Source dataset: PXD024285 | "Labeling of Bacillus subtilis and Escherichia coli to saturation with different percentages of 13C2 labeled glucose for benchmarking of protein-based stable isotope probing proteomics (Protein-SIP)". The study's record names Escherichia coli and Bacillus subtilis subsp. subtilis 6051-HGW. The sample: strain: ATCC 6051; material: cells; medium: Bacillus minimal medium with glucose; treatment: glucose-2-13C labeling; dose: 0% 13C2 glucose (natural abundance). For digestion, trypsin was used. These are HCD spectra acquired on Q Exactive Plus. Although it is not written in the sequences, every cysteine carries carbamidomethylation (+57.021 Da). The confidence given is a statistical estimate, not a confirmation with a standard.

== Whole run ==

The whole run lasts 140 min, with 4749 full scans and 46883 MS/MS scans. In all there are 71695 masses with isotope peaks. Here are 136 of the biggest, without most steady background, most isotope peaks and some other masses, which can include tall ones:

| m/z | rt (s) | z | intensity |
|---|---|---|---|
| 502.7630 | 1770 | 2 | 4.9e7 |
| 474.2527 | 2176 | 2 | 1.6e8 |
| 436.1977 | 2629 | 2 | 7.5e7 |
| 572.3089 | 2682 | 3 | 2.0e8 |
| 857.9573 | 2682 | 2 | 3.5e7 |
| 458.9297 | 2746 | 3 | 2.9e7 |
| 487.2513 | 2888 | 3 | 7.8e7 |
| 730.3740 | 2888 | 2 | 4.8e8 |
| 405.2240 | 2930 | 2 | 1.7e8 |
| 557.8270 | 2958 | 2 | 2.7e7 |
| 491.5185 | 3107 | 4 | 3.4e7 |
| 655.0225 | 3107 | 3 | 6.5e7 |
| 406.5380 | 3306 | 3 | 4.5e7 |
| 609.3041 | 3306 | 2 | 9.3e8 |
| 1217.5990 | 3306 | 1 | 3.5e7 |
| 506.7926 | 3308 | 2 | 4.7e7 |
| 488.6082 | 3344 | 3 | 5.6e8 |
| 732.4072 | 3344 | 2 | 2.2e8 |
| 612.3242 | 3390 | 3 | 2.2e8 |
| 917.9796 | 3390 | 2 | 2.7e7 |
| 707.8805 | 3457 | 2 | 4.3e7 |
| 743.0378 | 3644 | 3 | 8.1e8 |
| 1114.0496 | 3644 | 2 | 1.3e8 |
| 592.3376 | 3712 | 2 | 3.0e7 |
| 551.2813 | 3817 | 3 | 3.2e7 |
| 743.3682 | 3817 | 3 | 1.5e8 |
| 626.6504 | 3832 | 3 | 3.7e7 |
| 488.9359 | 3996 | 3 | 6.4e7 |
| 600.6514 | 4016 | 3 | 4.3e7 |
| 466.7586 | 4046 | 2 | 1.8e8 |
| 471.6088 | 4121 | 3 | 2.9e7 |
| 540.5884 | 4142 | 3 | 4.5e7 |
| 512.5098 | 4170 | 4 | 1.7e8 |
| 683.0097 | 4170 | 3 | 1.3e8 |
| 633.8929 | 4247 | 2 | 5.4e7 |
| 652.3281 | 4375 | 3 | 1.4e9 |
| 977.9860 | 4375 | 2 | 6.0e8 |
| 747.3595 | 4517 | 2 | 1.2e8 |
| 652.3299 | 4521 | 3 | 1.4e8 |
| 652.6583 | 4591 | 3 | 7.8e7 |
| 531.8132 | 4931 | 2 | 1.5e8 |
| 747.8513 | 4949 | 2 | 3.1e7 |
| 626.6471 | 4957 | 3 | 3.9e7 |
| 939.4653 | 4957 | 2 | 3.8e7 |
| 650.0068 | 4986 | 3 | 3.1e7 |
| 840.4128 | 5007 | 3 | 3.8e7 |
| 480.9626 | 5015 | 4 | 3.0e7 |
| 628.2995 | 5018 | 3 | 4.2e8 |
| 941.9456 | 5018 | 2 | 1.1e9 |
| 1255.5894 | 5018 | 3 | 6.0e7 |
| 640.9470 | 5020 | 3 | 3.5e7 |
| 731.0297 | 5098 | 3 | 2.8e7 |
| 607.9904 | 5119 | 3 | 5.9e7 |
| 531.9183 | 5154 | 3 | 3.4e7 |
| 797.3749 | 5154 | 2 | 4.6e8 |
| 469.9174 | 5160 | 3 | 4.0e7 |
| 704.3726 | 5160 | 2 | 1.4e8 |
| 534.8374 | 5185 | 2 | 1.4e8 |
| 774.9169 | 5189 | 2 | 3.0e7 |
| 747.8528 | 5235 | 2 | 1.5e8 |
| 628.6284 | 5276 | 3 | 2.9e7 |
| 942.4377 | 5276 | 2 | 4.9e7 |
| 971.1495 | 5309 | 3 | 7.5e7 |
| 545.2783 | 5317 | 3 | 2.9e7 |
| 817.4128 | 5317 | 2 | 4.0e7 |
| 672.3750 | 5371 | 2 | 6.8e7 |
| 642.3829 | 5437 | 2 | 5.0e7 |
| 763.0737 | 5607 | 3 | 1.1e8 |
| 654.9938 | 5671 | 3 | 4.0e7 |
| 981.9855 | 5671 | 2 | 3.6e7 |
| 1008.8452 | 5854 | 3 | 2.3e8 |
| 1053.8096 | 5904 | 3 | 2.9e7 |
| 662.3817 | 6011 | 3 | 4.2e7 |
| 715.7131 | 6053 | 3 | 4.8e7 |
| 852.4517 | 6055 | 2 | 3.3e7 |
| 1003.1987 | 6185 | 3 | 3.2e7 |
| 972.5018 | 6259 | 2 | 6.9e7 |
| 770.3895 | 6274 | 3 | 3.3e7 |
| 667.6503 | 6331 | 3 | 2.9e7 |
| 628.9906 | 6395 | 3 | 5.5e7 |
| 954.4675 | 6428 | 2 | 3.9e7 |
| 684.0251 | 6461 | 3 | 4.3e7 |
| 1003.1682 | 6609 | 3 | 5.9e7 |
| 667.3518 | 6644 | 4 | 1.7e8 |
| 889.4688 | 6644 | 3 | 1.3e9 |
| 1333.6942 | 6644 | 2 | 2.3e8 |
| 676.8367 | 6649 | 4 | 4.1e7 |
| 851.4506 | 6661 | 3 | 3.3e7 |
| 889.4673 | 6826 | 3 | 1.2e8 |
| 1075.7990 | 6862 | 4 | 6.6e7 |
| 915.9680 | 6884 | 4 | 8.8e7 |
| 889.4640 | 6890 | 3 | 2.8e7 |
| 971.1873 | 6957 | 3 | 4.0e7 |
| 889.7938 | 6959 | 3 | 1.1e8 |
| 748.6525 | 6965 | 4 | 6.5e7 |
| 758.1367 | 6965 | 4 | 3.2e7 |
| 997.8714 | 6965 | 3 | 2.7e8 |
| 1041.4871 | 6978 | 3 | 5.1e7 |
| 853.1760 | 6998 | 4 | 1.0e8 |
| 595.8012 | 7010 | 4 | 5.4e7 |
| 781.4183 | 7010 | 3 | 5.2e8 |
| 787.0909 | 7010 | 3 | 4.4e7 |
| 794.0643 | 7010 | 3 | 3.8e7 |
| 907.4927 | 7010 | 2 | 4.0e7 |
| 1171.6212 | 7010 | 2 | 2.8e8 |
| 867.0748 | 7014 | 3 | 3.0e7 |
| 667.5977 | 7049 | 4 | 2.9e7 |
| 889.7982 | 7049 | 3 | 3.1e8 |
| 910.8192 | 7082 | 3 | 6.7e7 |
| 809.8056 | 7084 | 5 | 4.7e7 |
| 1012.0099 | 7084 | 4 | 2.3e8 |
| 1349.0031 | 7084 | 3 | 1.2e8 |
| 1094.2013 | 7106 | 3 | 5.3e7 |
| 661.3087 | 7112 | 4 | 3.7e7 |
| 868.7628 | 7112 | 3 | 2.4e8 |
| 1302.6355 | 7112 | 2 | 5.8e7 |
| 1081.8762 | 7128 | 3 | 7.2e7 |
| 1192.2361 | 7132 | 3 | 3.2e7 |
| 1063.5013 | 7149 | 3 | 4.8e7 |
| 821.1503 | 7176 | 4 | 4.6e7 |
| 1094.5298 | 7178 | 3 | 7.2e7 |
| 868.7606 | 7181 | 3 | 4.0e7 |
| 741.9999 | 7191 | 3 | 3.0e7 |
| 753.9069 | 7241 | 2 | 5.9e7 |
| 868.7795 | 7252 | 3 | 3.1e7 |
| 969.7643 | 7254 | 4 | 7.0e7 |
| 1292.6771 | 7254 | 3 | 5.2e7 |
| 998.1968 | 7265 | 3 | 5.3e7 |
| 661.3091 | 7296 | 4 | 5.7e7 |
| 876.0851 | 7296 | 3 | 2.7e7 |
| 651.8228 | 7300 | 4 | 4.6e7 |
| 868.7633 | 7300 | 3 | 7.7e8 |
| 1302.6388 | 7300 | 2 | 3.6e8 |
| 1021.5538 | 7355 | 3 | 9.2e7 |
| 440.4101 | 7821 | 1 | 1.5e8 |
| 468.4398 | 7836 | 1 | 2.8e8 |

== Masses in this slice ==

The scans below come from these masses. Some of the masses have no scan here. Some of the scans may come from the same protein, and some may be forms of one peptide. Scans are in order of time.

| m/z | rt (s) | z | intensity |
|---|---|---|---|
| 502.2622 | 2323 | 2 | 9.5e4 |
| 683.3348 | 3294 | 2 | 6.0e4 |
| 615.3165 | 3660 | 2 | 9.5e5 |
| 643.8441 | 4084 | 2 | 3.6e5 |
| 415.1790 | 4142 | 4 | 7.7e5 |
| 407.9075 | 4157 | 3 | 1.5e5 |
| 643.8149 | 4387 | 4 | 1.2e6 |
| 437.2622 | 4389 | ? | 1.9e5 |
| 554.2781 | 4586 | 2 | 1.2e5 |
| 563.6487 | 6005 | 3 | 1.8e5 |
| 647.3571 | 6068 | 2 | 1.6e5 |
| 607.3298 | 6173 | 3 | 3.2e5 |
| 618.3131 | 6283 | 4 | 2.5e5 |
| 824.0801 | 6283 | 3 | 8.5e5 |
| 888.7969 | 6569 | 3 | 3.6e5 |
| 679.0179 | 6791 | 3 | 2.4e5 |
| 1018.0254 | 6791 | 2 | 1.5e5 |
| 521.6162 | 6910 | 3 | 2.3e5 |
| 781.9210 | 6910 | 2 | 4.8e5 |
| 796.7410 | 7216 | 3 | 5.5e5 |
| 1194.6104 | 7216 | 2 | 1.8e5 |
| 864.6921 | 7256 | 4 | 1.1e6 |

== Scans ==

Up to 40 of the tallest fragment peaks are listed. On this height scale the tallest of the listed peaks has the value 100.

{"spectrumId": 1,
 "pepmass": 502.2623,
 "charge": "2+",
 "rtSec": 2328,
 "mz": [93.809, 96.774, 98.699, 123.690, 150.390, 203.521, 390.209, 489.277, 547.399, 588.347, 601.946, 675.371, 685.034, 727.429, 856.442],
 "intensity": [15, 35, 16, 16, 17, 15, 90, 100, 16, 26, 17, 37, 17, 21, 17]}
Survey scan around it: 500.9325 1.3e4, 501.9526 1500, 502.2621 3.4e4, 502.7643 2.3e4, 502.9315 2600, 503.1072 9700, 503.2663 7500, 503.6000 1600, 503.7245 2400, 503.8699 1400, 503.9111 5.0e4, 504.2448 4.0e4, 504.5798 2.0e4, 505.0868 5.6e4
Proposed peptides:
1) EAGASVVGTGR, 0.90
Source protein: Bifunctional malic/malolactic enzyme (ytsJ, O34962)
Marked peaks: y4 at 390.209, y5 at 489.277, y6 at 588.347, y7 at 675.371

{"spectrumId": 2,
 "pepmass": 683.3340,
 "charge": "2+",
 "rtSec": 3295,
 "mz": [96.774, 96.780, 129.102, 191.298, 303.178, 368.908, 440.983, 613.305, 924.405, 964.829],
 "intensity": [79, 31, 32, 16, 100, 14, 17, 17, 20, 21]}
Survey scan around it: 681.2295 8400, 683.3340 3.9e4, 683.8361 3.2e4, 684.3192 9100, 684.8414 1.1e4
Proposed peptides:
1) KDVVDEVYDQR, 0.60
Source protein: Transcription termination/antitermination protein NusA (nusA, P32727), if the peptide is right
Marked peaks: y2 at 303.178, y7 at 924.405

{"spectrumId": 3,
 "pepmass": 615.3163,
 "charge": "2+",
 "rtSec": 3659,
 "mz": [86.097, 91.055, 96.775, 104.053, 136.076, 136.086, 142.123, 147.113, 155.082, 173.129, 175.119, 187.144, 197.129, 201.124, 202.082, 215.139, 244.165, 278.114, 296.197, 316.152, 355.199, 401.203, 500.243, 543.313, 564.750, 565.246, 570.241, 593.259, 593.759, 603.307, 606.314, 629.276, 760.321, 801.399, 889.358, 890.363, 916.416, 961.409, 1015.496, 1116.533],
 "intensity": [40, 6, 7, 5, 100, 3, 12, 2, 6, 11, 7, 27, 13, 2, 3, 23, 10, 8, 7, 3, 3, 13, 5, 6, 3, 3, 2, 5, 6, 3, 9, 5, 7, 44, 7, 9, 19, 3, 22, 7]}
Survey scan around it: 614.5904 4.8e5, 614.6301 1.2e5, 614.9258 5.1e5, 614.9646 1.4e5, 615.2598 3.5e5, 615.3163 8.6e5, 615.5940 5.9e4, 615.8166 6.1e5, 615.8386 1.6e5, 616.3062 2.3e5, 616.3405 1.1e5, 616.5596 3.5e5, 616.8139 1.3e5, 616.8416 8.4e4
Proposed peptides:
1) ITVDPEEVAEK, 0.99
Source protein: Bifunctional malic/malolactic enzyme (ytsJ, O34962)
Marked peaks: y1 at 147.113, y7 at 801.399, y7^2 at 401.203, y9 at 1015.496, y10 at 1116.533, b2 at 215.139, b2-H2O at 197.129, b3-H2O at 296.197, a2 at 187.144, prec-H2O^2 at 606.314, int. TV-CO at 173.129, int. TV at 201.124, int. TVD at 316.152, L/I immonium at 86.097

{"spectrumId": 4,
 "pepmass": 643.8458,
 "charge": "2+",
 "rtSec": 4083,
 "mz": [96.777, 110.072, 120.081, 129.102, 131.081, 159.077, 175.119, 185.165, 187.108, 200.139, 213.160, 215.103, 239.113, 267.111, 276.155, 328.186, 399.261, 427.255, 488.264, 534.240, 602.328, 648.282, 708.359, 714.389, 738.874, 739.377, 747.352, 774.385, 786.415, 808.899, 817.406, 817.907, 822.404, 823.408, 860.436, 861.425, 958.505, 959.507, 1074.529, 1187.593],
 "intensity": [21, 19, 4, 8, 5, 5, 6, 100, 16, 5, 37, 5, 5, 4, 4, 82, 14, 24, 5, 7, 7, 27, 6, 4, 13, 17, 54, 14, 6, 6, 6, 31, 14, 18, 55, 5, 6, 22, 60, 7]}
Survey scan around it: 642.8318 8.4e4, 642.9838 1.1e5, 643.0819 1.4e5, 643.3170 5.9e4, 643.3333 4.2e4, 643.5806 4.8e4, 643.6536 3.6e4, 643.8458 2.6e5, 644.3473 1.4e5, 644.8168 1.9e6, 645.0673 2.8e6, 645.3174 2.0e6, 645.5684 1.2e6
Proposed peptides:
1) VLDVIVNEEEK, 0.99
Source protein: Transcription termination/antitermination protein NusA (nusA, P32727)
Marked peaks: y2 at 276.155, y4 at 534.240, y5 at 648.282, y6 at 747.352, y7 at 860.436, y8 at 959.507, y9 at 1074.529, b2 at 213.160, b3 at 328.186, b4 at 427.255, y1-H2O at 129.102, a2 at 185.165, a4 at 399.261, int. DV-CO at 187.108, int. DV at 215.103

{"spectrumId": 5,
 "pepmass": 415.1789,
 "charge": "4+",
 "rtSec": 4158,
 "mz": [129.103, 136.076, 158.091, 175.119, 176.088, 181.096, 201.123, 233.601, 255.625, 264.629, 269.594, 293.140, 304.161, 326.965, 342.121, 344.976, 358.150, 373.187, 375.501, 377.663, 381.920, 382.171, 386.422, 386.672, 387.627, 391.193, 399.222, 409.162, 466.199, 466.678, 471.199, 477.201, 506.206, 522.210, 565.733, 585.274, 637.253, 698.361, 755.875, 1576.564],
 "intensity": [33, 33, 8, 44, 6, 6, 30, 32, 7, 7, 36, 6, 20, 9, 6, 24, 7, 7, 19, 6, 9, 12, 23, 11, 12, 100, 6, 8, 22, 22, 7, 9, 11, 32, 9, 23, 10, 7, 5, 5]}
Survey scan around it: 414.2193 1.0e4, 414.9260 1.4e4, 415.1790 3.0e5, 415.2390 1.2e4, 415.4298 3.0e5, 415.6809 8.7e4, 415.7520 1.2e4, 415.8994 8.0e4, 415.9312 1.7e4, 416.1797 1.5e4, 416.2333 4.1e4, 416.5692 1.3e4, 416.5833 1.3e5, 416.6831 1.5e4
Proposed peptides: no reliable match

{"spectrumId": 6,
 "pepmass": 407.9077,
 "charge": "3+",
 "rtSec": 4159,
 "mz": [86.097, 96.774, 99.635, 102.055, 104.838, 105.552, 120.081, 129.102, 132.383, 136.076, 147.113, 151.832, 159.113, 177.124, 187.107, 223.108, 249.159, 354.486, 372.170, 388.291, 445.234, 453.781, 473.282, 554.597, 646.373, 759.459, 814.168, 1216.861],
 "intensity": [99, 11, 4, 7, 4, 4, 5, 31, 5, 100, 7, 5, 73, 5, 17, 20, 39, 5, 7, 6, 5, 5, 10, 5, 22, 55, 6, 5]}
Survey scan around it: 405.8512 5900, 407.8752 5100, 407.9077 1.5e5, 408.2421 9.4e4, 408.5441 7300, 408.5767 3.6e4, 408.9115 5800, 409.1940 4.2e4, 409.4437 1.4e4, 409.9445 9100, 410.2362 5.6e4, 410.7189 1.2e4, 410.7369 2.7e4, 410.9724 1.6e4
Proposed peptides:
1) LYSVLEELKK, 0.99
Source protein: UDP-N-acetylglucosamine--N-acetylmuramyl-(pentapeptide) pyrophosphoryl-undecaprenol N-acetylglucosamine transferase (murG, P37585)
Marked peaks: y1 at 147.113, y3 at 388.291, y5 at 646.373, y6 at 759.459, y8^2 at 473.282, y1-H2O at 129.102, a2 at 249.159, int. SV-CO at 159.113, int. SV at 187.107, L/I immonium at 86.097, E immonium at 102.055, Y immonium at 136.076

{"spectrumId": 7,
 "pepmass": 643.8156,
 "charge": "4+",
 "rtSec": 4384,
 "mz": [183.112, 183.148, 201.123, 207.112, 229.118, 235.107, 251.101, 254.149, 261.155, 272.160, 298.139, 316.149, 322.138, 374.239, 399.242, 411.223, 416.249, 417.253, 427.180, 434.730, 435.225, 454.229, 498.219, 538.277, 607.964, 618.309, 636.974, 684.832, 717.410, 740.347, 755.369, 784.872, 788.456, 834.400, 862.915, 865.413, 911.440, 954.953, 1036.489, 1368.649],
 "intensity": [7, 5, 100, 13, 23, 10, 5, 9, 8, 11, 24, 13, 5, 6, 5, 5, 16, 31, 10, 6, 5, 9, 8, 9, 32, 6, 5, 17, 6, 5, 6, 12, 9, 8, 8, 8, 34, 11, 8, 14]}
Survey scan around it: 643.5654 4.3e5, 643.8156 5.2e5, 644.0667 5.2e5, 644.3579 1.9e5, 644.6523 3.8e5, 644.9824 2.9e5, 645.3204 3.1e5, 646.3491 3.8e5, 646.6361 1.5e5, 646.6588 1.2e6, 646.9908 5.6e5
Proposed peptides:
1) DLSLAYSPGVAEPCKDIHEDINK with an M+1 precursor, 0.99
Source protein: Bifunctional malic/malolactic enzyme (ytsJ, O34962)
Marked peaks: y2 at 261.155, y3 at 374.239, y5 at 618.309, y6 at 755.369, y7^2 at 434.730, y11 at 1368.649, y11^2 at 684.832, y13^2 at 784.872, y14^2 at 834.400, y15^2 at 862.915, y16^2 at 911.440, y16^3 at 607.964, y17^2 at 954.953, y17^3 at 636.974, y18^2 at 1036.489, b2 at 229.118, b3 at 316.149, y12-H2O^2 at 740.347, b3-H2O at 298.139, b4-H2O at 411.223, a2 at 201.123, int. AY-CO at 207.112, int. AY at 235.107, int. YS at 251.101, int. PGV at 254.149, int. SLA at 272.160, int. AYS at 322.138, int. SLAY at 435.225, int. PGVAE at 454.229

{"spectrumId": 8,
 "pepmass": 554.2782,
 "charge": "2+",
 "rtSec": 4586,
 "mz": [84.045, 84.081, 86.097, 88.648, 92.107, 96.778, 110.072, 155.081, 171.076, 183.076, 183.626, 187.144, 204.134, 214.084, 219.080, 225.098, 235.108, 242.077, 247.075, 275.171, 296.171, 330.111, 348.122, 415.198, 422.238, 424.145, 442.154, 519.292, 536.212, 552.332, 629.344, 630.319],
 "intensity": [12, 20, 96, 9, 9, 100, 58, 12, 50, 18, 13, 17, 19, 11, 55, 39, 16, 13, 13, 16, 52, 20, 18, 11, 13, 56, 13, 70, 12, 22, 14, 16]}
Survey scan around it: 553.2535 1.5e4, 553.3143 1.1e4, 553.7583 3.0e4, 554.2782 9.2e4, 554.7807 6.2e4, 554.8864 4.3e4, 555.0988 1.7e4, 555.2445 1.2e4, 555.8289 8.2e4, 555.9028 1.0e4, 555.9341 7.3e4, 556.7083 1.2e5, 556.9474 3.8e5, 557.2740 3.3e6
Proposed peptides:
1) DMTLQPFAGK, 0.99
Source protein: Glutathione peroxidase homolog BsaA (bsaA, P52035)
Marked peaks: y2 at 204.134, y3 at 275.171, y4 at 422.238, y5 at 519.292, b2 at 247.075, b3 at 348.122, y6-NH3 at 630.319, b3-H2O at 330.111, a2 at 219.080, Q-NH3 immonium at 84.045, K-NH3 immonium at 84.081, L/I immonium at 86.097

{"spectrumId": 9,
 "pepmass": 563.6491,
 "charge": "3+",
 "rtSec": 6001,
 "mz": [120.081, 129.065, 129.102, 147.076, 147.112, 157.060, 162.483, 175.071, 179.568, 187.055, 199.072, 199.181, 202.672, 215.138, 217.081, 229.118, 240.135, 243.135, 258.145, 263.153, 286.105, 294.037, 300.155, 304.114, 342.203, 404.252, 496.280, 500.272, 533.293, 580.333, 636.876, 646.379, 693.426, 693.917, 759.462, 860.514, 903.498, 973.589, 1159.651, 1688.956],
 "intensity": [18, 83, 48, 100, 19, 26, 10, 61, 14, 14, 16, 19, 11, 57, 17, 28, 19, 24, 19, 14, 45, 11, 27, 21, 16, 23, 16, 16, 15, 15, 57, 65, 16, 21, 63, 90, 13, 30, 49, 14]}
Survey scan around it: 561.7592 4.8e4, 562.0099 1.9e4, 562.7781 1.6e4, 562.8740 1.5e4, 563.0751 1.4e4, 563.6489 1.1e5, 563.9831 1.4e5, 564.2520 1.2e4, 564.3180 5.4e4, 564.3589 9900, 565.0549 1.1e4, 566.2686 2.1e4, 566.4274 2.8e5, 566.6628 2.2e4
Proposed peptides:
1) SSELLDALTILEKEK, 0.99
Source protein: Transcription termination/antitermination protein NusA (nusA, P32727)
Marked peaks: y1 at 147.112, y3 at 404.252, y4 at 533.293, y5 at 646.379, y6 at 759.462, y7 at 860.514, y8 at 973.589, y10 at 1159.651, y10^2 at 580.333, y11^2 at 636.876, y12^2 at 693.426, b2 at 175.071, b3 at 304.114, y1-H2O at 129.102, y2-H2O at 258.145, b2-H2O at 157.060, b3-H2O at 286.105, a2 at 147.076, int. SE-H2O at 199.072, int. LT at 215.138, int. SE at 217.081, int. LD at 229.118, int. EL at 243.135, int. LDA at 300.155, int. LLD at 342.203, int. LEKE at 500.272

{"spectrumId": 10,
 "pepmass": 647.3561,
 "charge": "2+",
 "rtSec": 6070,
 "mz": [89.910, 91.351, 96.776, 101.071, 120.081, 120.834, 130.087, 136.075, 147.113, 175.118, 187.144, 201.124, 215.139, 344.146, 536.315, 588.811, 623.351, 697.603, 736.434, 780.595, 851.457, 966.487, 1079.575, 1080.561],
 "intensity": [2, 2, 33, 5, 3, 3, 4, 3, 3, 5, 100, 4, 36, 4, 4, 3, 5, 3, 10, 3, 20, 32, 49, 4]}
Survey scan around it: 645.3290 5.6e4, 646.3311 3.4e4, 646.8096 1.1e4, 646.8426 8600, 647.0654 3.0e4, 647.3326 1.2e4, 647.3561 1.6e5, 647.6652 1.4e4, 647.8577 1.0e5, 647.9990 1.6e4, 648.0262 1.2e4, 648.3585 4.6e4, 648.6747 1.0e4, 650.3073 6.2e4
Proposed peptides:
1) TIIDDLSFTIR, 0.99
Source protein: Uncharacterized ABC transporter ATP-binding protein YhcH (yhcH, P54592)
Marked peaks: y1 at 175.118, y4 at 536.315, y5 at 623.351, y6 at 736.434, y7 at 851.457, y8 at 966.487, y9 at 1079.575, b2 at 215.139, a2 at 187.144, int. LS at 201.124, int. IDD at 344.146, F immonium at 120.081

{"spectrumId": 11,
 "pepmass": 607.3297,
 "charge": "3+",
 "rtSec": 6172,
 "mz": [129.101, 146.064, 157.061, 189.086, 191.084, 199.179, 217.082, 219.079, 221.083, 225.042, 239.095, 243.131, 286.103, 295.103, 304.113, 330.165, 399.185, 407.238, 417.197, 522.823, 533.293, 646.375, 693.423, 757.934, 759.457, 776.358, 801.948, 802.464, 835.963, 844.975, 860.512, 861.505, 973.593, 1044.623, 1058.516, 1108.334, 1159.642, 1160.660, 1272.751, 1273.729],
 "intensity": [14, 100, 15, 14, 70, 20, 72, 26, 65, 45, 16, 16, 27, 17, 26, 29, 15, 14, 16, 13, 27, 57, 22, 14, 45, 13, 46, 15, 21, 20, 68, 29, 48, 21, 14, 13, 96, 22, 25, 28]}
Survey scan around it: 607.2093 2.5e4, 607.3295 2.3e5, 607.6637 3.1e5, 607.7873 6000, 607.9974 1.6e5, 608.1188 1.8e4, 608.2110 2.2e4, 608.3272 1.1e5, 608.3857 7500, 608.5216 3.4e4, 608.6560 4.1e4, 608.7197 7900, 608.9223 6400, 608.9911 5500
Compared with scan 9, the neutral mass is about 131.04 Da heavier. Recurring here: scan 9's y4, y5, y6, y7, y8, y10 and y12^2.
Proposed peptides:
1) MSSELLDALTILEKEK, 0.99
Source protein: Transcription termination/antitermination protein NusA (nusA, P32727)
Marked peaks: y4 at 533.293, y5 at 646.375, y6 at 759.457, y7 at 860.512, y8 at 973.593, y9 at 1044.623, y9^2 at 522.823, y10 at 1159.642, y11 at 1272.751, y12^2 at 693.423, y13^2 at 757.934, y15^2 at 844.975, b2 at 219.079, b7 at 776.358, y1-H2O at 129.101, y15-H2O^2 at 835.963, a2 at 191.084, int. SE-CO at 189.086, int. SE at 217.082, int. SSE-H2O at 286.103, int. SSE at 304.113, int. SEL at 330.165, int. SSEL at 417.197

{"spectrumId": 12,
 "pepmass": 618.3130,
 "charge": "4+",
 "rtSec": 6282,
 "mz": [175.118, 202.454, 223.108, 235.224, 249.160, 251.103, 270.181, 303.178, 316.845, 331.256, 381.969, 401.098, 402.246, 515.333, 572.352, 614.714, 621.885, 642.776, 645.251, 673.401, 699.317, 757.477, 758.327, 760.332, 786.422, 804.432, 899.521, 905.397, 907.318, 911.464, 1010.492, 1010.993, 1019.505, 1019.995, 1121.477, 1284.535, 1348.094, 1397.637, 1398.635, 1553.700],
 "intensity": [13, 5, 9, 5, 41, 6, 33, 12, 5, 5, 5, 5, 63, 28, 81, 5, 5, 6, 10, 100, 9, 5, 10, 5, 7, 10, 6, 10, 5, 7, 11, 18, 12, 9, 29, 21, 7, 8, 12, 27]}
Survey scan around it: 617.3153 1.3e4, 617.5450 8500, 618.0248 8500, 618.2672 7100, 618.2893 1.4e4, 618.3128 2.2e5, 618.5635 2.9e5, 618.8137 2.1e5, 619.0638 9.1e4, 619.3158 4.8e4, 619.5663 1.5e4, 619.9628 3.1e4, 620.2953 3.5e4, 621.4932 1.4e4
Proposed peptides:
1) GVIYSEFIDREEDIMTGIVQR, 0.99
Source protein: Transcription termination/antitermination protein NusA (nusA, P32727)
Marked peaks: y1 at 175.118, y2 at 303.178, y3 at 402.246, y4 at 515.333, y5 at 572.352, y6 at 673.401, y7 at 804.432, y15^2 at 911.464, y17^2 at 1019.505, b3 at 270.181, b13 at 1553.700, y7-H2O at 786.422, y8-H2O at 899.521, y17-H2O^2 at 1010.492, y17-NH3^2 at 1010.993, int. YS-CO at 223.108, int. YS at 251.103

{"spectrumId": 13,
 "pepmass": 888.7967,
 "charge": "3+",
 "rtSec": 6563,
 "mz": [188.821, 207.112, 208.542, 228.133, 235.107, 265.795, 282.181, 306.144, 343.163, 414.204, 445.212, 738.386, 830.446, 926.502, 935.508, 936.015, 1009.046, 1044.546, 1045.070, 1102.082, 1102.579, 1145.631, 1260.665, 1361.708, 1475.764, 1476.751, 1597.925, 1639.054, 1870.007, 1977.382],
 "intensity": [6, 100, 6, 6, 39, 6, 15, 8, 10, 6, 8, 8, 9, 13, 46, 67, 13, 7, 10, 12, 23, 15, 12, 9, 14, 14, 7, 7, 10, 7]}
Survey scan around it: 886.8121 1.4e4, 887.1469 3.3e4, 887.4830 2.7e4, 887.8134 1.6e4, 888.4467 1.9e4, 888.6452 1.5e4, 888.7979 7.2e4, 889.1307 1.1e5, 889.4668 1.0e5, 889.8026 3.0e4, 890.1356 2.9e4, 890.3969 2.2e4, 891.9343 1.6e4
Proposed peptides:
1) SFAGVDAFPIALNTN[+0.9840]DVDKIVETVK, 0.90
Source protein: Bifunctional malic/malolactic enzyme (ytsJ, O34962)
Marked peaks: y10 at 1145.631, y11 at 1260.665, y12 at 1361.708, y13 at 1475.764, y13^2 at 738.386, y15^2 at 830.446, y17 at 1870.007, y17^2 at 935.508, y18^2 at 1009.046, y19^2 at 1044.546, y20^2 at 1102.082, b2 at 235.107, b3 at 306.144, y17-H2O^2 at 926.502, a2 at 207.112, int. LN at 228.133, int. PIA at 282.181, int. AGVD at 343.163, y17^2+i at 936.015, y20^2+i at 1102.579

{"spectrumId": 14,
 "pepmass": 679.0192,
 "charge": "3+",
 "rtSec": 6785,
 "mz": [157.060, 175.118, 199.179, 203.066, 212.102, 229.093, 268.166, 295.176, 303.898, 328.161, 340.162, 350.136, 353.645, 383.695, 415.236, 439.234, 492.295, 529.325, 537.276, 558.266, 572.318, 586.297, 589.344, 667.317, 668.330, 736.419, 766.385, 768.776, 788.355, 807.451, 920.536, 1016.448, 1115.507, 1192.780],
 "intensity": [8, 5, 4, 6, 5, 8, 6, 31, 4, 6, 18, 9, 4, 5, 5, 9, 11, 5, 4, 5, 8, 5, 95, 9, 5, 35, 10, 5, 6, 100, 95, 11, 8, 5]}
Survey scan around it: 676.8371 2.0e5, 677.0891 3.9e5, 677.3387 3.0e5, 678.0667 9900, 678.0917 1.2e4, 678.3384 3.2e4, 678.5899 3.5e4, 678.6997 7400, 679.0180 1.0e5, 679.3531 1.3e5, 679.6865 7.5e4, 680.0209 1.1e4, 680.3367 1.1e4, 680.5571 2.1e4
Proposed peptides:
1) SDFPNQVNNVLAFPGIFR, 0.99
Source protein: Bifunctional malic/malolactic enzyme (ytsJ, O34962)
Marked peaks: y1 at 175.118, y4 at 492.295, y5 at 589.344, y5^2 at 295.176, y6 at 736.419, y7 at 807.451, y8 at 920.536, b2 at 203.066, b3 at 350.136, b7 at 788.355, b9 at 1016.448, b10 at 1115.507, y5-NH3 at 572.318, int. PN at 212.102, int. NN at 229.093, int. PGI at 268.166, int. VNN at 328.161, int. PNQ at 340.162, int. FPGI at 415.236, int. PNQVNN at 667.317

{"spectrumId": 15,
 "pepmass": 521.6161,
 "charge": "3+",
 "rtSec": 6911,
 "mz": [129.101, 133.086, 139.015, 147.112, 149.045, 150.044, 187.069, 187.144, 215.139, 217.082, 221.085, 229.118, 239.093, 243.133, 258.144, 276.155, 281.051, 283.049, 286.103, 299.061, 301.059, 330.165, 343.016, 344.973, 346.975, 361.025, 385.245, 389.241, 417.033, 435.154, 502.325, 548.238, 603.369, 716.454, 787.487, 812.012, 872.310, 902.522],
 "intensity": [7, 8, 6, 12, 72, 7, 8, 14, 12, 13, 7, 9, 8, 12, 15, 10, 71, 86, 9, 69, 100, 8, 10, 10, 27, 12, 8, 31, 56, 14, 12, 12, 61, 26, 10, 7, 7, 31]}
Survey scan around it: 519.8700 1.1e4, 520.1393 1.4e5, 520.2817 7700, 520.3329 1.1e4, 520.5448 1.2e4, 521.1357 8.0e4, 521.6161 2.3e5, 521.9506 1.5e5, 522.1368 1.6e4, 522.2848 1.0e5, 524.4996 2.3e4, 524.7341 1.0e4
Against scan 11, the neutral mass is about 257.14 Da lighter. Shifted by that mass: scan 11's y4 to 276.155 (y2 here), y5 to 389.241 (y3 here), y6 to 502.325 (y4 here), y7 to 603.369 (y5 here), y8 to 716.454 (y6 here).
Proposed peptides:
1) MSSELLDALTILEK, 0.99
Source protein: Transcription termination/antitermination protein NusA (nusA, P32727)
Marked peaks: y1 at 147.112, y2 at 276.155, y3 at 389.241, y4 at 502.325, y5 at 603.369, y6 at 716.454, y7 at 787.487, y8 at 902.522, b4 at 435.154, b5 at 548.238, y1-H2O at 129.101, y2-H2O at 258.144, y7-H2O^2 at 385.245, int. SEL at 330.165

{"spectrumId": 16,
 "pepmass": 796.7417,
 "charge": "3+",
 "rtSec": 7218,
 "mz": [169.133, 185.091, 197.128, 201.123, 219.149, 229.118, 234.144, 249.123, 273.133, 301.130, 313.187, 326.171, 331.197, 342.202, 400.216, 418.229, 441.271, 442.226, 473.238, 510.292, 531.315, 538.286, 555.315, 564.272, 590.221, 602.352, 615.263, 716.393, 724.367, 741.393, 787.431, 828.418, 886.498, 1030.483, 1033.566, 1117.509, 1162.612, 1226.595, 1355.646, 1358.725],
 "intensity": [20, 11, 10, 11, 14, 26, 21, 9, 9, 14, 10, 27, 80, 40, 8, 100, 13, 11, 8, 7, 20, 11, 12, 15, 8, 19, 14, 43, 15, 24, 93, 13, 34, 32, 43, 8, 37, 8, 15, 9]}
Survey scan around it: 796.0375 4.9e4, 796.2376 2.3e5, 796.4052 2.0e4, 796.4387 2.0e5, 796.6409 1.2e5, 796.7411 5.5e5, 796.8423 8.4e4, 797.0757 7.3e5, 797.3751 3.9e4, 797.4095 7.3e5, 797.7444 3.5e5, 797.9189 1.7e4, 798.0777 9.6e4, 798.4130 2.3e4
Proposed peptides:
1) IDIVNWSSDPVEFVANALSPSK, 0.99
Source protein: Transcription termination/antitermination protein NusA (nusA, P32727)
Marked peaks: y2 at 234.144, y3 at 331.197, y4 at 418.229, y5 at 531.315, y6 at 602.352, y7 at 716.393, y8 at 787.431, y9 at 886.498, y10 at 1033.566, y11 at 1162.612, y13 at 1358.725, b2 at 229.118, b3 at 342.202, b4 at 441.271, b5 at 555.315, b6 at 741.393, b7 at 828.418, b9 at 1030.483, b11 at 1226.595, b12 at 1355.646, y3-H2O at 313.187, y4-H2O at 400.216, b5-NH3 at 538.286, b6-NH3 at 724.367, a2 at 201.123, int. PV-CO at 169.133, int. SP at 185.091, int. PV at 197.128, int. NW-CO at 273.133, int. NW at 301.130, int. PVE at 326.171, int. DIVN at 442.226, int. PVEF at 473.238

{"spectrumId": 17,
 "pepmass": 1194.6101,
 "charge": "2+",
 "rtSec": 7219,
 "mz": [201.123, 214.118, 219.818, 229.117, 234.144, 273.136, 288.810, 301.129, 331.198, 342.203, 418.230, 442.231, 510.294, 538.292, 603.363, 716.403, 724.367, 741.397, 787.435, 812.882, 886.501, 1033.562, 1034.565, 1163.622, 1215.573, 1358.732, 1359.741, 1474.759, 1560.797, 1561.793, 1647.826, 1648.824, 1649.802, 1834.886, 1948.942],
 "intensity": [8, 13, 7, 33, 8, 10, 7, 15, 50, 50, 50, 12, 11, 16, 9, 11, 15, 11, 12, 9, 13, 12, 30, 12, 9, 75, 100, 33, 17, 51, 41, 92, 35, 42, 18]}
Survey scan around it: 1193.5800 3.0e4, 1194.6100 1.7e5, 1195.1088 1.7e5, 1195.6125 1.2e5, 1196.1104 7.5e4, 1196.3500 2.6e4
The same neutral mass as scan 16, in a different charge state and at about the same time. Shared peaks include that scan's y2, y3, y4, y7, y8, y9, y10 and y13.
Proposed peptides:
1) IDIVNWSSDPVEFVANALSPSK, 0.99
Source protein: Transcription termination/antitermination protein NusA (nusA, P32727)
Marked peaks: y2 at 234.144, y3 at 331.198, y4 at 418.230, y7 at 716.403, y8 at 787.435, y9 at 886.501, y10 at 1033.562, y13 at 1358.732, y15 at 1560.797, y16 at 1647.826, b2 at 229.117, b3 at 342.203, b6 at 741.397, b5-NH3 at 538.292, b6-NH3 at 724.367, a2 at 201.123, int. VN at 214.118, int. NW-CO at 273.136, int. NW at 301.129, int. DIVN at 442.231, y13+i at 1359.741

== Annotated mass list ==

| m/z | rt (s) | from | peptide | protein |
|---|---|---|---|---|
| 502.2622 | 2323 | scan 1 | EAGASVVGTGR | ytsJ |
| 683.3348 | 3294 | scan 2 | KDVVDEVYDQR (uncertain) | nusA, if the peptide is right |
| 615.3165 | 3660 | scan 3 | ITVDPEEVAEK | ytsJ |
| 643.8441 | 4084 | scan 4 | VLDVIVNEEEK | nusA |
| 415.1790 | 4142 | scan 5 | not assigned | - |
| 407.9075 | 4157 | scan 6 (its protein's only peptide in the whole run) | LYSVLEELKK | murG (rests on one peptide) |
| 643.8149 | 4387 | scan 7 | DLSLAYSPGVAEPCKDIHEDINK with an M+1 precursor | ytsJ |
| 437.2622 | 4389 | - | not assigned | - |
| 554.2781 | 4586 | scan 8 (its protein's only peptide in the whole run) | DMTLQPFAGK | bsaA (rests on one peptide) |
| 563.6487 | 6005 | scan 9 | SSELLDALTILEKEK | nusA |
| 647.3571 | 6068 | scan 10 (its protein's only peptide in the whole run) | TIIDDLSFTIR | yhcH (rests on one peptide) |
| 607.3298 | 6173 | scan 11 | MSSELLDALTILEKEK | nusA |
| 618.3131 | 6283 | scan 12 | GVIYSEFIDREEDIMTGIVQR | nusA |
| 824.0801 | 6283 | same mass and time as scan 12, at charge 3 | GVIYSEFIDREEDIMTGIVQR | nusA |
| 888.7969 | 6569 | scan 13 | SFAGVDAFPIALNTN[+0.9840]DVDKIVETVK | ytsJ |
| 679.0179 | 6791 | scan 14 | SDFPNQVNNVLAFPGIFR | ytsJ |
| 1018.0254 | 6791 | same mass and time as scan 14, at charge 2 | SDFPNQVNNVLAFPGIFR | ytsJ |
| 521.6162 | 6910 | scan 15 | MSSELLDALTILEK | nusA |
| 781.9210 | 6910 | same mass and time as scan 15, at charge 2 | MSSELLDALTILEK | nusA |
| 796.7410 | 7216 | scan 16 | IDIVNWSSDPVEFVANALSPSK | nusA |
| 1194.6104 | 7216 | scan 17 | IDIVNWSSDPVEFVANALSPSK | nusA |
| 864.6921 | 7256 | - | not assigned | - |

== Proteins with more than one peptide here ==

- Scans 1, 3, 7, 13 and 14: 5 peptides of Bifunctional malic/malolactic enzyme (ytsJ, O34962). These scans cover residues 31-53, 97-121, 298-326 and 391-401 of its 410 residues.
- Scans 4, 9, 11, 12, 15, 16 and 17: 6 peptides of Transcription termination/antitermination protein NusA (nusA, P32727). These scans cover residues 1-16, 124-144 and 270-302 of its 371 residues. Scan 2 may belong here too.